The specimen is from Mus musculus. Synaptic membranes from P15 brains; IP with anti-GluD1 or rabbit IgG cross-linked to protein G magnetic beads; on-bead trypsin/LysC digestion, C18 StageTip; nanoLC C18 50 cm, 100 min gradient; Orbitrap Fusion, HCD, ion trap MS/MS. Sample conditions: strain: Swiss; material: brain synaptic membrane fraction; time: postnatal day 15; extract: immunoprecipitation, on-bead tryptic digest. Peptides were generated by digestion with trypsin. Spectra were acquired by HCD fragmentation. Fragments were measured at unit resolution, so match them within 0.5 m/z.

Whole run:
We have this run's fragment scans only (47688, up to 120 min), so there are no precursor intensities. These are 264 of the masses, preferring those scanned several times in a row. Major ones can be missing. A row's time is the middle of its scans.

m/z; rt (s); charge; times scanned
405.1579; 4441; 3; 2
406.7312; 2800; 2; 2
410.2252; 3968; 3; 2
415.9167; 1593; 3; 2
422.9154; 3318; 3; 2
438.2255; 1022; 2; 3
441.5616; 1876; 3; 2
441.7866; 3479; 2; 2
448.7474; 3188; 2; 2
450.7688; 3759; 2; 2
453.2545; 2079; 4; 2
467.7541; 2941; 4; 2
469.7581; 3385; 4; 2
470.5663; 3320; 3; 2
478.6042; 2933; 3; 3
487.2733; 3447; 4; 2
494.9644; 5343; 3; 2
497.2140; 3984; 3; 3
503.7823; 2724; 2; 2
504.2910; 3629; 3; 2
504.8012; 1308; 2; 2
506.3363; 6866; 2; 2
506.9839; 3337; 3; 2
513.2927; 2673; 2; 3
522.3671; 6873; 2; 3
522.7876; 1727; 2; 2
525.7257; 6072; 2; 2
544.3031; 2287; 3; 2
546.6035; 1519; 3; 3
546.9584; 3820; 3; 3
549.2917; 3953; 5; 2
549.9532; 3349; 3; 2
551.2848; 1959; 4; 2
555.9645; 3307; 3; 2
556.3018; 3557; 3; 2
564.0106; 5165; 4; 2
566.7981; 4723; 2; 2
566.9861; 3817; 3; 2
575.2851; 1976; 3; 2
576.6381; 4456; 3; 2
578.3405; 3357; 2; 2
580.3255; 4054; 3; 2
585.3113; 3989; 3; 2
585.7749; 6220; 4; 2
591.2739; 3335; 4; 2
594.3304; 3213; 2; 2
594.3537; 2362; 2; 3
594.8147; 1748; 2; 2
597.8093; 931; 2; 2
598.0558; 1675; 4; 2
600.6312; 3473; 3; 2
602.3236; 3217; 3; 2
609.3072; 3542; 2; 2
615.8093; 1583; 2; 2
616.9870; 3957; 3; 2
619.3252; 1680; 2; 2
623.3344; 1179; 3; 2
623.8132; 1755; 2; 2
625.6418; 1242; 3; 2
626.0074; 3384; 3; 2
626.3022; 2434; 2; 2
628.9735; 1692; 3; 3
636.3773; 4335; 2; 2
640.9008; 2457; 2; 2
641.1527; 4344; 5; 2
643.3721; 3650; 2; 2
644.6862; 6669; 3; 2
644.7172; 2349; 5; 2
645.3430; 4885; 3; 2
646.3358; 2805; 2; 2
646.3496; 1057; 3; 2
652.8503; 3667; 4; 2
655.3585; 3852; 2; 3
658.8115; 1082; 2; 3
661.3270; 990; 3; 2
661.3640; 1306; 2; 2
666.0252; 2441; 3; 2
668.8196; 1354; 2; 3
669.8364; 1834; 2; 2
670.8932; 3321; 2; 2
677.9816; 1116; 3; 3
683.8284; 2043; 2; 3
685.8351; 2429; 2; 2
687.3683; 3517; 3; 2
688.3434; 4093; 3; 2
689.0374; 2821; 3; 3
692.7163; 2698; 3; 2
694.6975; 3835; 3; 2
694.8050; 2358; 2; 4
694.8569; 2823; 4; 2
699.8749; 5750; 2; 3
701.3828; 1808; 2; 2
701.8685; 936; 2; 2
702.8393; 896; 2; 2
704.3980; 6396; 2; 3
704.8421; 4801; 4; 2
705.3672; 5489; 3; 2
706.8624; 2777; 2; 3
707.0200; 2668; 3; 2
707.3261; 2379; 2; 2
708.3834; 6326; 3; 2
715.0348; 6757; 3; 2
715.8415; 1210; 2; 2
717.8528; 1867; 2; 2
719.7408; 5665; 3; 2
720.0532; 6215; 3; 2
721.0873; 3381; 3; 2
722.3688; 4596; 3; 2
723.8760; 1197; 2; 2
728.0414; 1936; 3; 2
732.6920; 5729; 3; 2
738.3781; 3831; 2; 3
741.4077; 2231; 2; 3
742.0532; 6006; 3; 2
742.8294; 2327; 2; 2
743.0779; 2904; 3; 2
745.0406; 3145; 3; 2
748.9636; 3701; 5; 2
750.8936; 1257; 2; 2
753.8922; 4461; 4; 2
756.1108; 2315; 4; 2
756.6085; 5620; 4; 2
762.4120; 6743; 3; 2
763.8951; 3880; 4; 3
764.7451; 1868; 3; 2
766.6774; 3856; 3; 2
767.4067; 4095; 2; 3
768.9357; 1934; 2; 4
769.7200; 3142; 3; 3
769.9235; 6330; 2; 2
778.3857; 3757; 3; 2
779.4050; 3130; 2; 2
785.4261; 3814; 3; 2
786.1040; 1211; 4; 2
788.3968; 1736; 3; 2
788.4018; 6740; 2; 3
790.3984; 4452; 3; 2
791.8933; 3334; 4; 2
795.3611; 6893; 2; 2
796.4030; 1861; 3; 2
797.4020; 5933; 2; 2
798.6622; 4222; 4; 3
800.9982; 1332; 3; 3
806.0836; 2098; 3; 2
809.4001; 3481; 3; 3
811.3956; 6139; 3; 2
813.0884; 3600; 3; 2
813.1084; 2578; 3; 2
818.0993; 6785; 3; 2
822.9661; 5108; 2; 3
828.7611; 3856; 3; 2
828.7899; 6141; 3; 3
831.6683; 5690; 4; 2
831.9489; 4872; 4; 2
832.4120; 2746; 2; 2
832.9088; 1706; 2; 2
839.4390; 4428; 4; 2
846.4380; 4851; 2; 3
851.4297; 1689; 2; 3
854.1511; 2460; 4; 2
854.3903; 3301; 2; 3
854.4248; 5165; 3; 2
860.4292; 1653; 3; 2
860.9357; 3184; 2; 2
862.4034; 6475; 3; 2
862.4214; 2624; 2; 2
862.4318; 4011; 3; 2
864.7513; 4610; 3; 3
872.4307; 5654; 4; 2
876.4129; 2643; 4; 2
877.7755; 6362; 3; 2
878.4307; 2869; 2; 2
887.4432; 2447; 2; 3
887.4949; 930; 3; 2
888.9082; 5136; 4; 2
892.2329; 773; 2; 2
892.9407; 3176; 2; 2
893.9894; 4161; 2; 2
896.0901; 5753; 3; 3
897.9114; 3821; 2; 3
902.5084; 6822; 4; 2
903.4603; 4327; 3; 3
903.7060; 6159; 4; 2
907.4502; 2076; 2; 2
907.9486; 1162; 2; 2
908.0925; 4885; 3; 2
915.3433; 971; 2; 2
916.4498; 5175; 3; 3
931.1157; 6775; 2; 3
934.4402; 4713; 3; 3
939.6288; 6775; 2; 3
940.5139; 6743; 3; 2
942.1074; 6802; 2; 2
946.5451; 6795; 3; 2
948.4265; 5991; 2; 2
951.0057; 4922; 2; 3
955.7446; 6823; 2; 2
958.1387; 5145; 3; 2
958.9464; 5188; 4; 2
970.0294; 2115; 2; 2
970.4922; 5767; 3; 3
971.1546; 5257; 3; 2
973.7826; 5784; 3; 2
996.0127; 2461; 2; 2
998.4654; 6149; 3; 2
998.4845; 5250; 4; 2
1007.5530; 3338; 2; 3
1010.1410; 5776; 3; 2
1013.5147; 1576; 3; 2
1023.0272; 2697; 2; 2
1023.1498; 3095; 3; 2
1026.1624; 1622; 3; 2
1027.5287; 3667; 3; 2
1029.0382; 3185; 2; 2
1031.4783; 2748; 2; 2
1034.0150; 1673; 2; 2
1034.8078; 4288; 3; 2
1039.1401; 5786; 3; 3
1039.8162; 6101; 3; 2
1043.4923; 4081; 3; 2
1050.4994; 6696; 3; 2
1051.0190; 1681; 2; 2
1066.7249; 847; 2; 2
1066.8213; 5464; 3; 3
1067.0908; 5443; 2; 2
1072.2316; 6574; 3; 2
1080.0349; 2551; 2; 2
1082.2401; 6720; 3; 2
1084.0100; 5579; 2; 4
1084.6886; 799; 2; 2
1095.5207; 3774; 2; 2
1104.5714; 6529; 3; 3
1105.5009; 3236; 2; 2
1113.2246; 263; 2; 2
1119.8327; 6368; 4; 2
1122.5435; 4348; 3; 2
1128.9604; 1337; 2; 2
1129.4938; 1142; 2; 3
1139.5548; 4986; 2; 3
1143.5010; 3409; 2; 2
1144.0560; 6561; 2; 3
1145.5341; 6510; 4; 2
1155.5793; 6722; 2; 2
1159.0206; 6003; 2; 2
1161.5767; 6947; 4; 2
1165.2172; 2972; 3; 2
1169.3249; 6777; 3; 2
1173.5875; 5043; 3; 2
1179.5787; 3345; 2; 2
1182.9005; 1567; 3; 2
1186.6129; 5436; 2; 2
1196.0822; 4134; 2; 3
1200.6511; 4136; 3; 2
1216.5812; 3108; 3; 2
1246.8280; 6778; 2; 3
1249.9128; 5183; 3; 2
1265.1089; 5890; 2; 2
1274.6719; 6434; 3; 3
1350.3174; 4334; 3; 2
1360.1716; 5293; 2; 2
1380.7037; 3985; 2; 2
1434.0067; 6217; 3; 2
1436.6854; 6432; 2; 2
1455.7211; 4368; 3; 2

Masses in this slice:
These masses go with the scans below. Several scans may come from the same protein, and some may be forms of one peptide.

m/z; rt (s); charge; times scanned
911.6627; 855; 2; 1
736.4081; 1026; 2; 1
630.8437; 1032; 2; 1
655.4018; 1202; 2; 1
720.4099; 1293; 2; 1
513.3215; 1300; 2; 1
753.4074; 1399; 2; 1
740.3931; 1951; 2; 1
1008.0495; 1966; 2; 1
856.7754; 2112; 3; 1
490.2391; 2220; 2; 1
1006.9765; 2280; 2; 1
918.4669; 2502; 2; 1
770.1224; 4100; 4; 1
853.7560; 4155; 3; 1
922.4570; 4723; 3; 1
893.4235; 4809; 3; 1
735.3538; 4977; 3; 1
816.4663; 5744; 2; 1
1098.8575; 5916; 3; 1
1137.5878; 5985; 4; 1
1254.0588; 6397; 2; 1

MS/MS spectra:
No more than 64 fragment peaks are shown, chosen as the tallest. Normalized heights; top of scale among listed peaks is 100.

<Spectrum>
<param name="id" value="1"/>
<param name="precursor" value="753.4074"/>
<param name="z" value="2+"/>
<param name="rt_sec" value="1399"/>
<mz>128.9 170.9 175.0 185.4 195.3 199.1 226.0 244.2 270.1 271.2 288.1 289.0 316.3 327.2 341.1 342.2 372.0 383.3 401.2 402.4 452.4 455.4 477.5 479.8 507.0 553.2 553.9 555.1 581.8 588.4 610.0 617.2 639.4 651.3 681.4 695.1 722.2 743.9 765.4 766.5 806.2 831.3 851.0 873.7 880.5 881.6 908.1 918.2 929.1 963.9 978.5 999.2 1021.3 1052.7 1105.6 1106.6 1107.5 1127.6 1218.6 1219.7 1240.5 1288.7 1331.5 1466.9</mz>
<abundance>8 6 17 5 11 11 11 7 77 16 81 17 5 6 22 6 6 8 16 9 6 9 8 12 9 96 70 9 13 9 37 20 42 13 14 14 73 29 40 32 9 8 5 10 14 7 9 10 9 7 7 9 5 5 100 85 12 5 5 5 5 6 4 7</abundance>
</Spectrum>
Peptide call: SSIIPQDPHEVKR
Confidence: 0.99
From: DmX-like protein 2 (Dmxl2, Q8BPN8)
Fragment annotation: 765.4 y6; 880.5 y7; 1105.6 y9; 1218.6 y10; 610.0 y10++; 288.1 b3; 401.2 b4; 651.3 y5-NH3; 270.1 b3-H2O; 175.0 b2 or y1; 383.3 b4-H2O or y6++; 553.2 y9++ or b10++; 881.6 y7 isotope; 1106.6 y9 isotope; 1219.7 y10 isotope

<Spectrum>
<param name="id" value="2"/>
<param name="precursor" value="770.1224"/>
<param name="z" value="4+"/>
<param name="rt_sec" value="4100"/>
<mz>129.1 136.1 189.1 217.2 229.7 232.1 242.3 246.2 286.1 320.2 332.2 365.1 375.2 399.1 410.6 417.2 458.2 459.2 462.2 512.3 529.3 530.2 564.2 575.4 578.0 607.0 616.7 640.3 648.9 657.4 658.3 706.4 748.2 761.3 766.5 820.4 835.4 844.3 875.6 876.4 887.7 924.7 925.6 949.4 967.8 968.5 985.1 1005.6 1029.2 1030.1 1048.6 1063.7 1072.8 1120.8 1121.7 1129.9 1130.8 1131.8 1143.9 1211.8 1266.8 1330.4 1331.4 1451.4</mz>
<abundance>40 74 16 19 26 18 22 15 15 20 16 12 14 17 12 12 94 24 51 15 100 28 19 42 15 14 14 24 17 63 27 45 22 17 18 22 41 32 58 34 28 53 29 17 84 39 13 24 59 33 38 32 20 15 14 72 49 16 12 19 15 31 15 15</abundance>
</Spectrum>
Peptide call: DTSLFPFEKEGPHYTPPISNYQAPEGR
Confidence: 0.99
From: Large ribosomal subunit protein mL40 (Mrpl40, Q9Z2Q5)
Fragment annotation: 232.1 y2; 458.2 y4; 229.7 y4++; 529.3 y5; 657.4 y6; 820.4 y7; 217.2 b2; 417.2 b4; 564.2 b5; 875.6 b15++; 648.9 b17+++; 1029.2 b18++; 1072.8 b19++; 1129.9 b20++; 512.3 y5-NH3; 640.3 y6-NH3; 286.1 b3-H2O; 399.1 b4-H2O; 1063.7 b19-H2O++; 189.1 a2; 136.1 Imm-Y; 459.2 y4 isotope; 530.2 y5 isotope; 658.3 y6 isotope

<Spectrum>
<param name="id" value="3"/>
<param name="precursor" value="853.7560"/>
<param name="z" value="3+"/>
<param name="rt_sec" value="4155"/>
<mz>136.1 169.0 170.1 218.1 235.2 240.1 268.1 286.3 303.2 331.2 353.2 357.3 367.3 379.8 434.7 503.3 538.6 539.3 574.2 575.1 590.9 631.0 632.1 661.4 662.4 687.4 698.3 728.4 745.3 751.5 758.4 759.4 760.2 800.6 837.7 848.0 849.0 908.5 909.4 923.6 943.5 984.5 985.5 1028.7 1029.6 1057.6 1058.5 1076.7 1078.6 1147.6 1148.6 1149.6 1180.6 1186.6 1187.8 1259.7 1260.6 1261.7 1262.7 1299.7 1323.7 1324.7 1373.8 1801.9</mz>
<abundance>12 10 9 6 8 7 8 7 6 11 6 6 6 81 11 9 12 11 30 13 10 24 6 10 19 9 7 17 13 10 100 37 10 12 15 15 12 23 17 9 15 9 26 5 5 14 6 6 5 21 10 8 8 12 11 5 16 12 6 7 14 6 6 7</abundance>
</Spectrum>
Peptide call: DRPSSAMYPAAILENGQPPNFQR
Confidence: 0.99
From: Dedicator of cytokinesis protein 3 (Dock3, Q8CIQ7)
Fragment annotation: 303.2 y2; 661.4 y5; 331.2 y5++; 758.4 y6; 379.8 y6++; 943.5 y8; 1057.6 y9; 1186.6 y10; 1299.7 y11; 745.3 b7; 908.5 b8; 503.3 b9++; 1076.7 b10; 1147.6 b11; 574.2 b11++; 1260.6 b12; 631.0 b12++; 1373.8 b13; 687.4 b13++; 837.7 b16++; 1801.9 b17; 286.3 y2-NH3; 728.4 b7-NH3; 848.0 precursor-H2O+++; 136.1 Imm-Y; 759.4 y6 isotope; 909.4 b8 isotope; 1148.6 b11 isotope; 1187.8 y10 isotope; 1261.7 b12 isotope

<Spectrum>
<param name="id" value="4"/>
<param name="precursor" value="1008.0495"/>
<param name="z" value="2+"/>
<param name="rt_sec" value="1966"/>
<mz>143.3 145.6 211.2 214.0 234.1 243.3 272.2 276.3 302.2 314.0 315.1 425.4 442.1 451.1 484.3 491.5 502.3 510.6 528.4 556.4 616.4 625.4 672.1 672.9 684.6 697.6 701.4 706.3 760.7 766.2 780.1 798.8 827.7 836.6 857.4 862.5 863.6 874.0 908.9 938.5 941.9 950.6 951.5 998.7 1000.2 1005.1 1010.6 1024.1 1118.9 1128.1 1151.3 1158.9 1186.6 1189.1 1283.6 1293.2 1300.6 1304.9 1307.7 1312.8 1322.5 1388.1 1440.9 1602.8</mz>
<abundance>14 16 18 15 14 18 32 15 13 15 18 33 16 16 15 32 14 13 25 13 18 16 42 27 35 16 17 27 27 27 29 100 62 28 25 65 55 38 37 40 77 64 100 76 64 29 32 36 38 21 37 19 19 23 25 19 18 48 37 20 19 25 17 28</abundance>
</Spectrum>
Peptide call: VNAQIGKEEPSFVNINKK
Confidence: 0.90
From: Erythrocyte membrane protein band 4.1 like 4b (Epb41l4b, A2ALK6)
Fragment annotation: 502.3 y4; 616.4 y5; 862.5 y7; 1304.9 y11; 1602.8 y14; 214.0 b2; 1300.6 b12; 484.3 y4-H2O; 951.5 b9-H2O; 1283.6 b12-NH3; 998.7 precursor-H2O++

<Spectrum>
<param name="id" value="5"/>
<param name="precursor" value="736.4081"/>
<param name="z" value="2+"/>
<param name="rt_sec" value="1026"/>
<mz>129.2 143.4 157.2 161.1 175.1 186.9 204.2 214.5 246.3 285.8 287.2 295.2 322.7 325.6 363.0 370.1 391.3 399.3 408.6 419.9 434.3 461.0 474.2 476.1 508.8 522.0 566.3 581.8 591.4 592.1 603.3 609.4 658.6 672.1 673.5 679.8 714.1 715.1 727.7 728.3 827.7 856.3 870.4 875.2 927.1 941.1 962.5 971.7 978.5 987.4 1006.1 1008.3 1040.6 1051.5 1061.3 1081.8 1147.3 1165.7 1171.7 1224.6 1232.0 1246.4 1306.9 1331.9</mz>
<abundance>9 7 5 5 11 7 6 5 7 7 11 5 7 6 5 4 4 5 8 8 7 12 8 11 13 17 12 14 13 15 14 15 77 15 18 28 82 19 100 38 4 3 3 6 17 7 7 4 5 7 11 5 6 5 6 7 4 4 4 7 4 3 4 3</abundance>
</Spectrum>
Peptide call: not identified

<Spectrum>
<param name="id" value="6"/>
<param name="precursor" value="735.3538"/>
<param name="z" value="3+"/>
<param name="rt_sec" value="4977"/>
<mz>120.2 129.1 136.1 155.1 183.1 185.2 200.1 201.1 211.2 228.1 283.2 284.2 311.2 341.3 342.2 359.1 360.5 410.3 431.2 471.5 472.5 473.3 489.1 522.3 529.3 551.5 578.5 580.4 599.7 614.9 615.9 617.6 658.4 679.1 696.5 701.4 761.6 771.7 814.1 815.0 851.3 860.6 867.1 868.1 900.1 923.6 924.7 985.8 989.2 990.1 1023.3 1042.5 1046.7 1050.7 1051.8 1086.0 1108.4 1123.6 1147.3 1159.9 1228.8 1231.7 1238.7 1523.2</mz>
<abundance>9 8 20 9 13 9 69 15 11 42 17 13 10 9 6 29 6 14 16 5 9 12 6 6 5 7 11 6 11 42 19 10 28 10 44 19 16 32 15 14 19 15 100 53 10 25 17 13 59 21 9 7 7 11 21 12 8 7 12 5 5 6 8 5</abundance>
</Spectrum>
Peptide call: NIMIPIFHDMMDWEQRK
Confidence: 0.90
From: Dedicator of cytokinesis protein 3 (Dock3, Q8CIQ7)
Fragment annotation: 431.2 y3; 1123.6 y8; 1238.7 y9; 761.6 y11++; 867.1 y13++; 578.5 y13+++; 923.6 y14++; 989.2 y15++; 228.1 b2; 359.1 b3; 129.1 y1-H2O; 211.2 b2-NH3; 341.3 b3-H2O; 814.1 b13-H2O++; 200.1 a2; 120.2 Imm-F

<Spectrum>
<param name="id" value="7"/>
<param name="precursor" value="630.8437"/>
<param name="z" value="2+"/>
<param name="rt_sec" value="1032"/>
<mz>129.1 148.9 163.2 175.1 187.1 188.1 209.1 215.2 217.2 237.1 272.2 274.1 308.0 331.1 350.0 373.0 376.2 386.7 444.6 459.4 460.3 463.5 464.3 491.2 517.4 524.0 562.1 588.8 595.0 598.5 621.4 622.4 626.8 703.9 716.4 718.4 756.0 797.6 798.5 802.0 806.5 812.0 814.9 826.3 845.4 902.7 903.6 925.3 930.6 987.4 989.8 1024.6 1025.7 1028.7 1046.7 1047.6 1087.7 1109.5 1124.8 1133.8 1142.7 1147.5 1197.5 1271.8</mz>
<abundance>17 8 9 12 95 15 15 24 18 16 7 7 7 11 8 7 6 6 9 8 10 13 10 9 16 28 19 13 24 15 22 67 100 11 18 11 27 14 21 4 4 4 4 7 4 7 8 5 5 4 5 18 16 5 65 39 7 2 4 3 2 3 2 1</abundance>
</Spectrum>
Peptide call: TIGSGEPGVSTKK
Confidence: 0.99
From: RNA-binding protein 26 (Rbm26, Q6NZN0)
Fragment annotation: 376.2 y3; 463.5 y4; 716.4 y7; 845.4 y8; 902.7 y9; 1046.7 y11; 524.0 y11++; 215.2 b2; 272.2 b3; 798.5 b9; 129.1 y1-H2O; 350.0 y7-H2O++; 1028.7 y11-H2O; 1142.7 y12-NH3; 187.1 a2; 1047.6 y11 isotope

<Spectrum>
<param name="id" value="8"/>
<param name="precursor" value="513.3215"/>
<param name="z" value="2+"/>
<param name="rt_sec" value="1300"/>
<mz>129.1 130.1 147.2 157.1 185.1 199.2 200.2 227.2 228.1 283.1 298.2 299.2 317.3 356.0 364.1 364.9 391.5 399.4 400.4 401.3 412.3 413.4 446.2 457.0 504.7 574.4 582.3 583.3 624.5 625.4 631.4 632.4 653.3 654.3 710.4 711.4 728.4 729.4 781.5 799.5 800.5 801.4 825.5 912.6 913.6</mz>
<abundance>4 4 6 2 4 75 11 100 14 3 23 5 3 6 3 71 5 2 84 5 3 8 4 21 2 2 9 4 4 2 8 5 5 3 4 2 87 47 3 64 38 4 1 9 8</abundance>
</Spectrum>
Peptide call: ILAPGKEGIK
Confidence: 0.99
From: Vesicular glutamate transporter 2 (Slc17a6, Q8BLE7)
Fragment annotation: 147.2 y1; 317.3 y3; 446.2 y4; 574.4 y5; 631.4 y6; 728.4 y7; 364.9 y7++; 799.5 y8; 400.4 y8++; 912.6 y9; 457.0 y9++; 227.2 b2; 298.2 b3; 129.1 y1-H2O; 710.4 y7-H2O; 781.5 y8-H2O; 199.2 a2; 632.4 y6 isotope; 729.4 y7 isotope; 800.5 y8 isotope

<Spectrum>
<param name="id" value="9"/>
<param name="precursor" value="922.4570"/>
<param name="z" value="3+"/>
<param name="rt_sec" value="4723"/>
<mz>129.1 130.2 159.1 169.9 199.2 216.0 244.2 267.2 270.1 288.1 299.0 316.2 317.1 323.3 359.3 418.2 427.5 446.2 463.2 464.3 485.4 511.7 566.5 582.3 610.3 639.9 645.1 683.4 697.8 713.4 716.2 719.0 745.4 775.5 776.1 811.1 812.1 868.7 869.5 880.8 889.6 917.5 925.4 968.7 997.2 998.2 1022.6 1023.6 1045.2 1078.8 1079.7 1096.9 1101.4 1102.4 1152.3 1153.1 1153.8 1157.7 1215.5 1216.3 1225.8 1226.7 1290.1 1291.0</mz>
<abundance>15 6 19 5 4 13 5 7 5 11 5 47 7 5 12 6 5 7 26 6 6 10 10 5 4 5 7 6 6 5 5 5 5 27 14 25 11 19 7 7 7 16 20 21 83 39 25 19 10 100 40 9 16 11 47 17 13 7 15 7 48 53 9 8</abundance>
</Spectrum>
Peptide call: WEFFYGSLDAPSSGAKPPEQVLPSR
Confidence: 0.99
From: PH and SEC7 domain-containing protein 1 (Psd, Q5DTT2)
Fragment annotation: 359.3 y3; 1022.6 y9; 639.9 y12++; 683.4 y13++; 775.5 y15++; 811.1 y16++; 868.7 y17++; 968.7 y19++; 997.2 y20++; 1078.8 y21++; 1152.3 y22++; 1225.8 y23++; 1290.1 y24++; 316.2 b2; 463.2 b3; 610.3 b4; 917.5 b7; 244.2 y2-H2O; 288.1 a2; 582.3 a4; 745.4 a5; 925.4 y18++ or y8; 464.3 b3 isotope; 1023.6 y9 isotope

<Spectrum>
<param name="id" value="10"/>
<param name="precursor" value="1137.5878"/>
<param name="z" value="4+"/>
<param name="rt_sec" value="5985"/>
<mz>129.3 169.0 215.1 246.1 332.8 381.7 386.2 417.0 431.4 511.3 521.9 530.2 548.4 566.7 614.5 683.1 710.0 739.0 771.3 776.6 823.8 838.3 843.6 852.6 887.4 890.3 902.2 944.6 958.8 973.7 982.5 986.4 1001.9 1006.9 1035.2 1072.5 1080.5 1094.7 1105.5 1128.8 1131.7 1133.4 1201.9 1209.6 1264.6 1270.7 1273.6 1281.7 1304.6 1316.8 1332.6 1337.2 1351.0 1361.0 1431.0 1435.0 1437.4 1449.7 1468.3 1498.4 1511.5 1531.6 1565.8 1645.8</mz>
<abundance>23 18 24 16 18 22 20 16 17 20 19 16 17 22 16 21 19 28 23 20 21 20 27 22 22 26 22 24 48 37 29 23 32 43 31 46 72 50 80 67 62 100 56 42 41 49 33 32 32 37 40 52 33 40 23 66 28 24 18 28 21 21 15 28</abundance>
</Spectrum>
Peptide call: unknown

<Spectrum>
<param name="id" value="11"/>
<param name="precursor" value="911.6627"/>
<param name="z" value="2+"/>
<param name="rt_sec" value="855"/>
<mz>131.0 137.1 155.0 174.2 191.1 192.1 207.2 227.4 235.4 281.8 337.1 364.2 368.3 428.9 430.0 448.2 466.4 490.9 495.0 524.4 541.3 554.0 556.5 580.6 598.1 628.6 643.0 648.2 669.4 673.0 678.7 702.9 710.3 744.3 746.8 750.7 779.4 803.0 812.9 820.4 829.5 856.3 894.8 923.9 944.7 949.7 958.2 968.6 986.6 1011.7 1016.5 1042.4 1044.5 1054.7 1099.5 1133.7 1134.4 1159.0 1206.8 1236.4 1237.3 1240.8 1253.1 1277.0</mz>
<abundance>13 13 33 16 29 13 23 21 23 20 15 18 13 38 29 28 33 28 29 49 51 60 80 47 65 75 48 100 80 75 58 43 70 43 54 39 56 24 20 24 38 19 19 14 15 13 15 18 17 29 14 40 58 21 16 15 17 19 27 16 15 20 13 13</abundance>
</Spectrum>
Peptide call: unidentified

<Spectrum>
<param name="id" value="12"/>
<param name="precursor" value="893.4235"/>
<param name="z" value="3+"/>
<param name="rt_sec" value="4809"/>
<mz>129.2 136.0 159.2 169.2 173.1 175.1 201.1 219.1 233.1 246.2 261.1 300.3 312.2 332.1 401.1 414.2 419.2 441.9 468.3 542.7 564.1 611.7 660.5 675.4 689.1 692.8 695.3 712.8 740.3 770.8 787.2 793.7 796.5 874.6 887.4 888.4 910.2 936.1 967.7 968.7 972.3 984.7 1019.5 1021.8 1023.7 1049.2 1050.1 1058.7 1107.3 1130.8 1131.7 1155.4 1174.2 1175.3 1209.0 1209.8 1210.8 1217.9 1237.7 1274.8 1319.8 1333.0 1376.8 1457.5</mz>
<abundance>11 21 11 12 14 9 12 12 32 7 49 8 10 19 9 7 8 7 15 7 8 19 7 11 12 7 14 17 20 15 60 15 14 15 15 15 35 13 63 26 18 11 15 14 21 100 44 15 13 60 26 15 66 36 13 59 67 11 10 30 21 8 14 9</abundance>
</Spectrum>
Peptide call: MEASYYDNIIEQQRLEPEFFR
Confidence: 0.99
From: Dedicator of cytokinesis protein 3 (Dock3, Q8CIQ7)
Fragment annotation: 175.1 y1; 695.3 y5; 611.7 y9++; 675.4 y10++; 740.3 y11++; 796.5 y12++; 910.2 y14++; 967.7 y15++; 1049.2 y16++; 1130.8 y17++; 1174.2 y18++; 1209.8 y19++; 261.1 b2; 332.1 b3; 419.2 b4; 1457.5 b12; 793.7 b13++; 401.1 b4-H2O; 564.1 b5-H2O; 233.1 a2; 887.4 precursor-H2O+++; 136.0 Imm-Y

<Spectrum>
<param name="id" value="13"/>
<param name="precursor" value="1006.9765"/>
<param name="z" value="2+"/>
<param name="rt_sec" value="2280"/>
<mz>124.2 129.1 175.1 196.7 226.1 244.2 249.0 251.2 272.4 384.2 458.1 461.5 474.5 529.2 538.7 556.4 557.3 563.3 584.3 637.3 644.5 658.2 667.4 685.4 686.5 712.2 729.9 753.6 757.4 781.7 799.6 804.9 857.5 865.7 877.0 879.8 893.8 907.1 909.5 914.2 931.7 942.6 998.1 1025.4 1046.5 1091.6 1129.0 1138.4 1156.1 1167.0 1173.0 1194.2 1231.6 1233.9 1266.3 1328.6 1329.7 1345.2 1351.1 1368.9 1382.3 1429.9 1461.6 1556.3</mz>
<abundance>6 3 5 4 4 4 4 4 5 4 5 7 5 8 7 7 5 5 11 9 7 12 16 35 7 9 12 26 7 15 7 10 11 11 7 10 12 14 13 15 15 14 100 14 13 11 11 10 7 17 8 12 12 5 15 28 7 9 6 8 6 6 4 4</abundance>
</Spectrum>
Peptide call: EGPHYTPPISNYQAPEGR
Confidence: 0.99
From: Large ribosomal subunit protein mL40 (Mrpl40, Q9Z2Q5)
Fragment annotation: 175.1 y1; 458.1 y4; 529.2 y5; 1231.6 y11; 1328.6 y12; 1429.9 y13; 865.7 y15++; 914.2 y16++; 942.6 y17++; 584.3 b5; 685.4 b6; 667.4 b6-H2O; 556.4 a5; 998.1 precursor-H2O++; 686.5 b6 isotope; 1329.7 y12 isotope

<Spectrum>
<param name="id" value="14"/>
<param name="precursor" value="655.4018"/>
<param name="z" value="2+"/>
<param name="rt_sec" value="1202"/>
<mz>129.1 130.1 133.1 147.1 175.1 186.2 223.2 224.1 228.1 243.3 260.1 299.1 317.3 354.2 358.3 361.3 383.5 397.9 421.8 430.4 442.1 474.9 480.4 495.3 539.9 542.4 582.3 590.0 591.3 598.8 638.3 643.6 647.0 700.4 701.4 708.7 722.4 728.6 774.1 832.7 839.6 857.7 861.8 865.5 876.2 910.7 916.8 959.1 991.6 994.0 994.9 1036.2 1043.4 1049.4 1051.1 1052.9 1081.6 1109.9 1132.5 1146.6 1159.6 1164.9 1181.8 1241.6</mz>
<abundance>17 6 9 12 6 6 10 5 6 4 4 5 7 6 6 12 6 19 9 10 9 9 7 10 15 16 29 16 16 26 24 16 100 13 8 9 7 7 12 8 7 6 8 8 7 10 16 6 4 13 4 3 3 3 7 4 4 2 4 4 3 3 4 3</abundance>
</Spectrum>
Relative to scan 8, the neutral mass is about 284.16 Da heavier. Shared peaks include that scan's y1, y3 and y7. Moved by the same mass: that scan's b3 to 582.3 (b5 here).
Peptide call: QRILAPGKEGIK
Confidence: 0.80
Other possibilities: QIRLAPGKEGIK (prob. 0.10)
The order of two neighbouring residues is in doubt.
From: Vesicular glutamate transporter 2 (Slc17a6, Q8BLE7), if the peptide is right
Fragment annotation (top candidate): 147.1 y1; 260.1 y2; 317.3 y3; 728.6 y7; 1181.8 y11; 591.3 y11++; 582.3 b5; 129.1 y1-H2O; 1146.6 b11-NH3

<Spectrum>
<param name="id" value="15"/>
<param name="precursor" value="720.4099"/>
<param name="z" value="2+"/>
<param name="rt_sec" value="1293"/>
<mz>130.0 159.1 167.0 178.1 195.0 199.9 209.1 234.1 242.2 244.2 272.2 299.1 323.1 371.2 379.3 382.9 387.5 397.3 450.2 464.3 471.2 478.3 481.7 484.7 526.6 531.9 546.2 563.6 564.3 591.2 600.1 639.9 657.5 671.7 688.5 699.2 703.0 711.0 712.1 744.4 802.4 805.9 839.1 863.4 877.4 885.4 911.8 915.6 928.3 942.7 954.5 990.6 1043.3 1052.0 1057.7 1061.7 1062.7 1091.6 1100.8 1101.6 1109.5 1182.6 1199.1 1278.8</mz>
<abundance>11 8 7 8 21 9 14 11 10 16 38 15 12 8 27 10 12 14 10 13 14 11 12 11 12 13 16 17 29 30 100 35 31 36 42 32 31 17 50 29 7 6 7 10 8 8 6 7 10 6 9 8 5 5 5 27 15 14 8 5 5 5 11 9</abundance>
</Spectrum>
Peptide call: IQHALETIHHLK
Confidence: 0.98
From: DmX-like protein 2 (Dmxl2, Q8BPN8)
Fragment annotation: 397.3 y3; 877.4 y7; 990.6 y8; 1061.7 y9; 600.1 y10++; 242.2 b2; 379.3 b3; 450.2 b4; 563.6 b5; 591.2 b10++ or y10-H2O++; 1062.7 y9 isotope

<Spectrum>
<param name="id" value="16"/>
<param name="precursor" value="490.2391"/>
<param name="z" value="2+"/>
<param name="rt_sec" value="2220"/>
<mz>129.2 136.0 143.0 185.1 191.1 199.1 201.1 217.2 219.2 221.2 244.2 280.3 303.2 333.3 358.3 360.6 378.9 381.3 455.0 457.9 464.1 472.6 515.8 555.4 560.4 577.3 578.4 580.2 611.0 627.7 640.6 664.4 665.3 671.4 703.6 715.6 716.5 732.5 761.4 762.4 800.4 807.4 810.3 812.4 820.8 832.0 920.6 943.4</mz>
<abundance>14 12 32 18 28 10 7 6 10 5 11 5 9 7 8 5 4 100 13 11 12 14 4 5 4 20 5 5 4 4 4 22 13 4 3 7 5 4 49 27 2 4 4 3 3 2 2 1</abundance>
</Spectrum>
Peptide call: SMPSLMTGR
Confidence: 0.99
From: Regulating synaptic membrane exocytosis 2 (Rims2, D9HP81)
Fragment annotation: 464.1 y4; 577.3 y5; 664.4 y6; 761.4 y7; 381.3 y7++; 219.2 b2; 560.4 y5-NH3; 201.1 b2-H2O; 191.1 a2; 578.4 y5 isotope; 762.4 y7 isotope

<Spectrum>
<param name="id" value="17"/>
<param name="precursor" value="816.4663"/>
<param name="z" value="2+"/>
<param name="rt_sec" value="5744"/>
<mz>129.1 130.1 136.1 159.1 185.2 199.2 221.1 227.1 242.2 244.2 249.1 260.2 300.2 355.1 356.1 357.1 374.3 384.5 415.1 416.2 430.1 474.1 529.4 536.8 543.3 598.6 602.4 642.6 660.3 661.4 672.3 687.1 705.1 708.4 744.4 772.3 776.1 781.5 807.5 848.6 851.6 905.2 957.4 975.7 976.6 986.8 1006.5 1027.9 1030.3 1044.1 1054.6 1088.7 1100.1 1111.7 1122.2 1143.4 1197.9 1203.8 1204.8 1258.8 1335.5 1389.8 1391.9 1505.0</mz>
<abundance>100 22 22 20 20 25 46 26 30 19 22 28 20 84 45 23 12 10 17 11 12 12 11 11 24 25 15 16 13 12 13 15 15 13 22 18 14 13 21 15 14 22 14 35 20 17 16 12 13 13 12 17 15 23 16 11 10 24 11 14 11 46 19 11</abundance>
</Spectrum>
Peptide call: KLWDISEVMVGILK isolated at M+1
Confidence: 0.90
Other possibilities: KINTQGFWKTPALK (prob. 0.05)
Another sequence also explains some of the peaks.
From: Retinol dehydrogenase 14 (Rdh14, Q9ERI6)
Fragment annotation (top candidate): 260.2 y2; 430.1 y4; 529.4 y5; 660.3 y6; 975.7 y9; 1088.7 y10; 1203.8 y11; 602.4 y11++; 1389.8 y12; 242.2 b2; 543.3 b4; 1258.8 b11; 129.1 y1-H2O; 355.1 y3-H2O; 159.1 Imm-W; 976.6 y9 isotope; 1204.8 y11 isotope

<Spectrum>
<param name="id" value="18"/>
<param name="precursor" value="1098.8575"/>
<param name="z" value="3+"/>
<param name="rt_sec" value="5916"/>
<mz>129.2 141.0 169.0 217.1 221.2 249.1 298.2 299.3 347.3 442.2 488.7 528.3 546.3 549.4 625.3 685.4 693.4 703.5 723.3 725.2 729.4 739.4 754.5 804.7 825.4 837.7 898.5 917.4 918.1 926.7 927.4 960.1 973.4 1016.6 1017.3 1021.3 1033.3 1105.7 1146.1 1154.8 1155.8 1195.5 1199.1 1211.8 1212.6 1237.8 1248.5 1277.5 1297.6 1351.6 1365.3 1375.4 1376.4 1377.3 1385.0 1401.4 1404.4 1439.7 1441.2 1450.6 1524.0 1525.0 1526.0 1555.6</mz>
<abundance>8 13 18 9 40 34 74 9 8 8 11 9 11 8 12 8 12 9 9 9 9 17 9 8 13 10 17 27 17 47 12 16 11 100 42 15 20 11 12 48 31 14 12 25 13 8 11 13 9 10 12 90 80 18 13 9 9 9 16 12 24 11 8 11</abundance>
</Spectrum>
Peptide call: TFPAEPVMNPFPDPFTTGPQFPADFRENK
Confidence: 0.90
From: Erythrocyte membrane protein band 4.1 like 4b (Epb41l4b, A2ALK6)
Fragment annotation: 693.4 y5; 347.3 y5++; 488.7 y8++; 703.5 y12++; 804.7 y14++; 926.7 y16++; 1154.8 y20++; 1211.8 y21++; 1277.5 y22++; 1439.7 y25++; 1524.0 y27++; 1016.6 y27+++; 249.1 b2; 625.3 b6-H2O; 221.2 a2; 528.3 b5-H2O or y4-H2O; 546.3 y4 or b5; 917.4 y24+++ or y16-H2O++; 1375.4 y24++ or b25++

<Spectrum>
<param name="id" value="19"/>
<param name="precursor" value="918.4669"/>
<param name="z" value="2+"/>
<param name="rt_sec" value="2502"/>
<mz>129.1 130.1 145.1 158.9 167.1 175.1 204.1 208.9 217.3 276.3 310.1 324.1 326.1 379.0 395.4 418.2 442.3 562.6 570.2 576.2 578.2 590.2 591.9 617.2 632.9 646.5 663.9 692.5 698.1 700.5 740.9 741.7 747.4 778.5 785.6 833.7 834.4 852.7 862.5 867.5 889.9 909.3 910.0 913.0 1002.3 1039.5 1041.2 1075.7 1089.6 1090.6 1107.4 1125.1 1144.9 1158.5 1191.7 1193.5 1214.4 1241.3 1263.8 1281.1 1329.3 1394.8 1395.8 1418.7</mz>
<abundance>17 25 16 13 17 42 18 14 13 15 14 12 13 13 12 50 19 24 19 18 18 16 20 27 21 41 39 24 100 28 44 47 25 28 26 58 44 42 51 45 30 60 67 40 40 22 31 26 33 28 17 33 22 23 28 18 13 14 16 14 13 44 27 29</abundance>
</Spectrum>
Peptide call: LGPSSPAHSGALDLDGVSR
Confidence: 0.99
From: SH3 and PX domain-containing protein 2B (Sh3pxd2b, A2AAY5)
Fragment annotation: 175.1 y1; 418.2 y4; 646.5 y6; 1002.3 y10; 1089.6 y11; 1394.8 y14; 698.1 y14++; 741.7 y15++; 833.7 y17++; 442.3 b5; 747.4 b8; 834.4 b9; 1075.7 b12; 1418.7 b15; 909.3 precursor-H2O++; 1090.6 y11 isotope; 1395.8 y14 isotope

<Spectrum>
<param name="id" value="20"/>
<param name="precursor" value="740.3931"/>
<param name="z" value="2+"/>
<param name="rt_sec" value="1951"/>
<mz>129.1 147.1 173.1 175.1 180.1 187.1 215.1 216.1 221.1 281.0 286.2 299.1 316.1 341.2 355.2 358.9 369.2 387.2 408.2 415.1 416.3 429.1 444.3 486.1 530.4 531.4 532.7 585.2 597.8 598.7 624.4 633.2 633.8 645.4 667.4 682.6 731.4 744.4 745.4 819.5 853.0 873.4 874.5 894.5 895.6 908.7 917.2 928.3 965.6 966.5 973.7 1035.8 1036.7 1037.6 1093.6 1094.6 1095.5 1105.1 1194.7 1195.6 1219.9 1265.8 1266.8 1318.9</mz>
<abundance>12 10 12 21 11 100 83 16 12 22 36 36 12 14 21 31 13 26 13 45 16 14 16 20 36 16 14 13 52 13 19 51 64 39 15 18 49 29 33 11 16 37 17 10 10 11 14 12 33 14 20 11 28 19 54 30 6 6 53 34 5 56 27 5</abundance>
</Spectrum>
Peptide call: TLATGYEVDGGKLR
Confidence: 0.99
From: DmX-like protein 2 (Dmxl2, Q8BPN8)
Fragment annotation: 175.1 y1; 530.4 y5; 645.4 y6; 744.4 y7; 873.4 y8; 1036.7 y9; 1093.6 y10; 1194.7 y11; 597.8 y11++; 1265.8 y12; 633.2 y12++; 215.1 b2; 286.2 b3; 387.2 b4; 444.3 b5; 624.4 y12-H2O++; 369.2 b4-H2O; 187.1 a2; 416.3 y3 or a5; 731.4 precursor-H2O++; 531.4 y5 isotope; 874.5 y8 isotope; 1037.6 y9 isotope; 1094.6 y10 isotope; 1195.6 y11 isotope; 1266.8 y12 isotope

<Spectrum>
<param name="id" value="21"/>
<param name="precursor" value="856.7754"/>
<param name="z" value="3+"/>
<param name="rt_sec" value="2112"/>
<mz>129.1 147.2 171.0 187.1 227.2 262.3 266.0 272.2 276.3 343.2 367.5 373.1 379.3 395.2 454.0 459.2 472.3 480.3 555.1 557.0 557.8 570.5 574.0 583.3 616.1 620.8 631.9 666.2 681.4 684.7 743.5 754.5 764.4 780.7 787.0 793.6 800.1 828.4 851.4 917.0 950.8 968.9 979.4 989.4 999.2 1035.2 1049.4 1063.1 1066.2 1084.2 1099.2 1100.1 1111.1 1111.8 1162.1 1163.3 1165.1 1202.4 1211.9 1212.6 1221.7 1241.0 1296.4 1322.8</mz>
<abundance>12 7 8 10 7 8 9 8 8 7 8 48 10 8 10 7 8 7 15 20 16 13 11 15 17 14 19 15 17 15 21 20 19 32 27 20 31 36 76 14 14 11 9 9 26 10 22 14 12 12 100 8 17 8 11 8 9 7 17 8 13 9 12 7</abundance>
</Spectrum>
Peptide call: KQDNRETIELTEDGKPLEVPEK
Confidence: 0.90
From: Vesicular glutamate transporter 2 (Slc17a6, Q8BLE7)
Fragment annotation: 147.2 y1; 276.3 y2; 373.1 y3; 472.3 y4; 1111.8 y10; 620.8 y11++; 1099.2 y19++; 787.0 b13++; 1049.4 b18++; 583.3 y5-H2O; 129.1 y1-H2O or b2++; 1211.9 b21++ or y21-H2O++

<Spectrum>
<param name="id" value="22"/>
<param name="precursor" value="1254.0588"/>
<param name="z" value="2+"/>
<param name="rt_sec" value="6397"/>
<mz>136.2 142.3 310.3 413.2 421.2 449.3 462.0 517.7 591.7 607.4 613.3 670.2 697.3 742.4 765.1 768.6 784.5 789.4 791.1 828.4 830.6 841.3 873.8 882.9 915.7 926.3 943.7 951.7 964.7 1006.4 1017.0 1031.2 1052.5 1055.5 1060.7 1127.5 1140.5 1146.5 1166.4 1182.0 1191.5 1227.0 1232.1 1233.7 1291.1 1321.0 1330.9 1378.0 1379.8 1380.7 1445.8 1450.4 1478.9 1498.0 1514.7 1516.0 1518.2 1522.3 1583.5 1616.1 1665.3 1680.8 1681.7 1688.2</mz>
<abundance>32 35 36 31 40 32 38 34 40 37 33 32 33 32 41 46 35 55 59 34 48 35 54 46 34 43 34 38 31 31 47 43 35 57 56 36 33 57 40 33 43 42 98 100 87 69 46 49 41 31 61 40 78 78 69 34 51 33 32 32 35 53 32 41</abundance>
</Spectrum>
Peptide call: SFTYNTIGEDSDVFFSLYDMR
Confidence: 0.90
From: Dedicator of cytokinesis protein 3 (Dock3, Q8CIQ7)
Fragment annotation: 421.2 y3; 697.3 y5; 784.5 y6; 1379.8 y11; 1680.8 y14; 613.3 b5; 136.2 Imm-Y; 1380.7 y11 isotope; 1681.7 y14 isotope

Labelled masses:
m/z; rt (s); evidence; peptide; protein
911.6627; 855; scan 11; unassigned; -
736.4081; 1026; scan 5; unassigned; -
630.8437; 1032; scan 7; TIGSGEPGVSTKK; Rbm26
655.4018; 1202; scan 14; QRILAPGKEGIK (uncertain); Slc17a6, if the peptide is right
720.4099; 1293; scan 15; IQHALETIHHLK; Dmxl2
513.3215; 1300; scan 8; ILAPGKEGIK; Slc17a6
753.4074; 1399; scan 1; SSIIPQDPHEVKR; Dmxl2
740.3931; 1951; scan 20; TLATGYEVDGGKLR; Dmxl2
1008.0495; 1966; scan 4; VNAQIGKEEPSFVNINKK; Epb41l4b
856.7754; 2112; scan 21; KQDNRETIELTEDGKPLEVPEK; Slc17a6
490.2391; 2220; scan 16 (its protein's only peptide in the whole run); SMPSLMTGR; Rims2 (rests on one peptide)
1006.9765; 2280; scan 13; EGPHYTPPISNYQAPEGR; Mrpl40
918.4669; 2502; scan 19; LGPSSPAHSGALDLDGVSR; Sh3pxd2b
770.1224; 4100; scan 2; DTSLFPFEKEGPHYTPPISNYQAPEGR; Mrpl40
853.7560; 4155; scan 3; DRPSSAMYPAAILENGQPPNFQR; Dock3
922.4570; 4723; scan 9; WEFFYGSLDAPSSGAKPPEQVLPSR; Psd
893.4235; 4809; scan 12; MEASYYDNIIEQQRLEPEFFR; Dock3
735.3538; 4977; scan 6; NIMIPIFHDMMDWEQRK; Dock3
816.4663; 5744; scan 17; KLWDISEVMVGILK isolated at M+1; Rdh14
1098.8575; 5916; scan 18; TFPAEPVMNPFPDPFTTGPQFPADFRENK; Epb41l4b
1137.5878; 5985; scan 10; unassigned; -
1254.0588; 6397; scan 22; SFTYNTIGEDSDVFFSLYDMR; Dock3

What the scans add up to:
- Scans 1, 15 and 20: 3 peptides of DmX-like protein 2 (Dmxl2, Q8BPN8). These scans cover residues 205-217, 305-316 and 2052-2065 of its 3032 residues.
- Scans 2 and 13: 2 peptides of Large ribosomal subunit protein mL40 (Mrpl40, Q9Z2Q5). These scans cover residues 165-191 of its 206 residues.
- Scans 3, 6, 12 and 22: 4 peptides of Dedicator of cytokinesis protein 3 (Dock3, Q8CIQ7). These scans cover residues 223-243, 1109-1125, 1333-1353 and 1785-1807 of its 2027 residues.
- Scans 4 and 18: 2 peptides of Erythrocyte membrane protein band 4.1 like 4b (Epb41l4b, A2ALK6). These scans cover residues 618-635 and 807-835 of its 899 residues.
- Scans 8 and 21: 2 peptides of Vesicular glutamate transporter 2 (Slc17a6, Q8BLE7). These scans cover residues 8-17 and 34-55 of its 582 residues. Scan 14 may belong here too.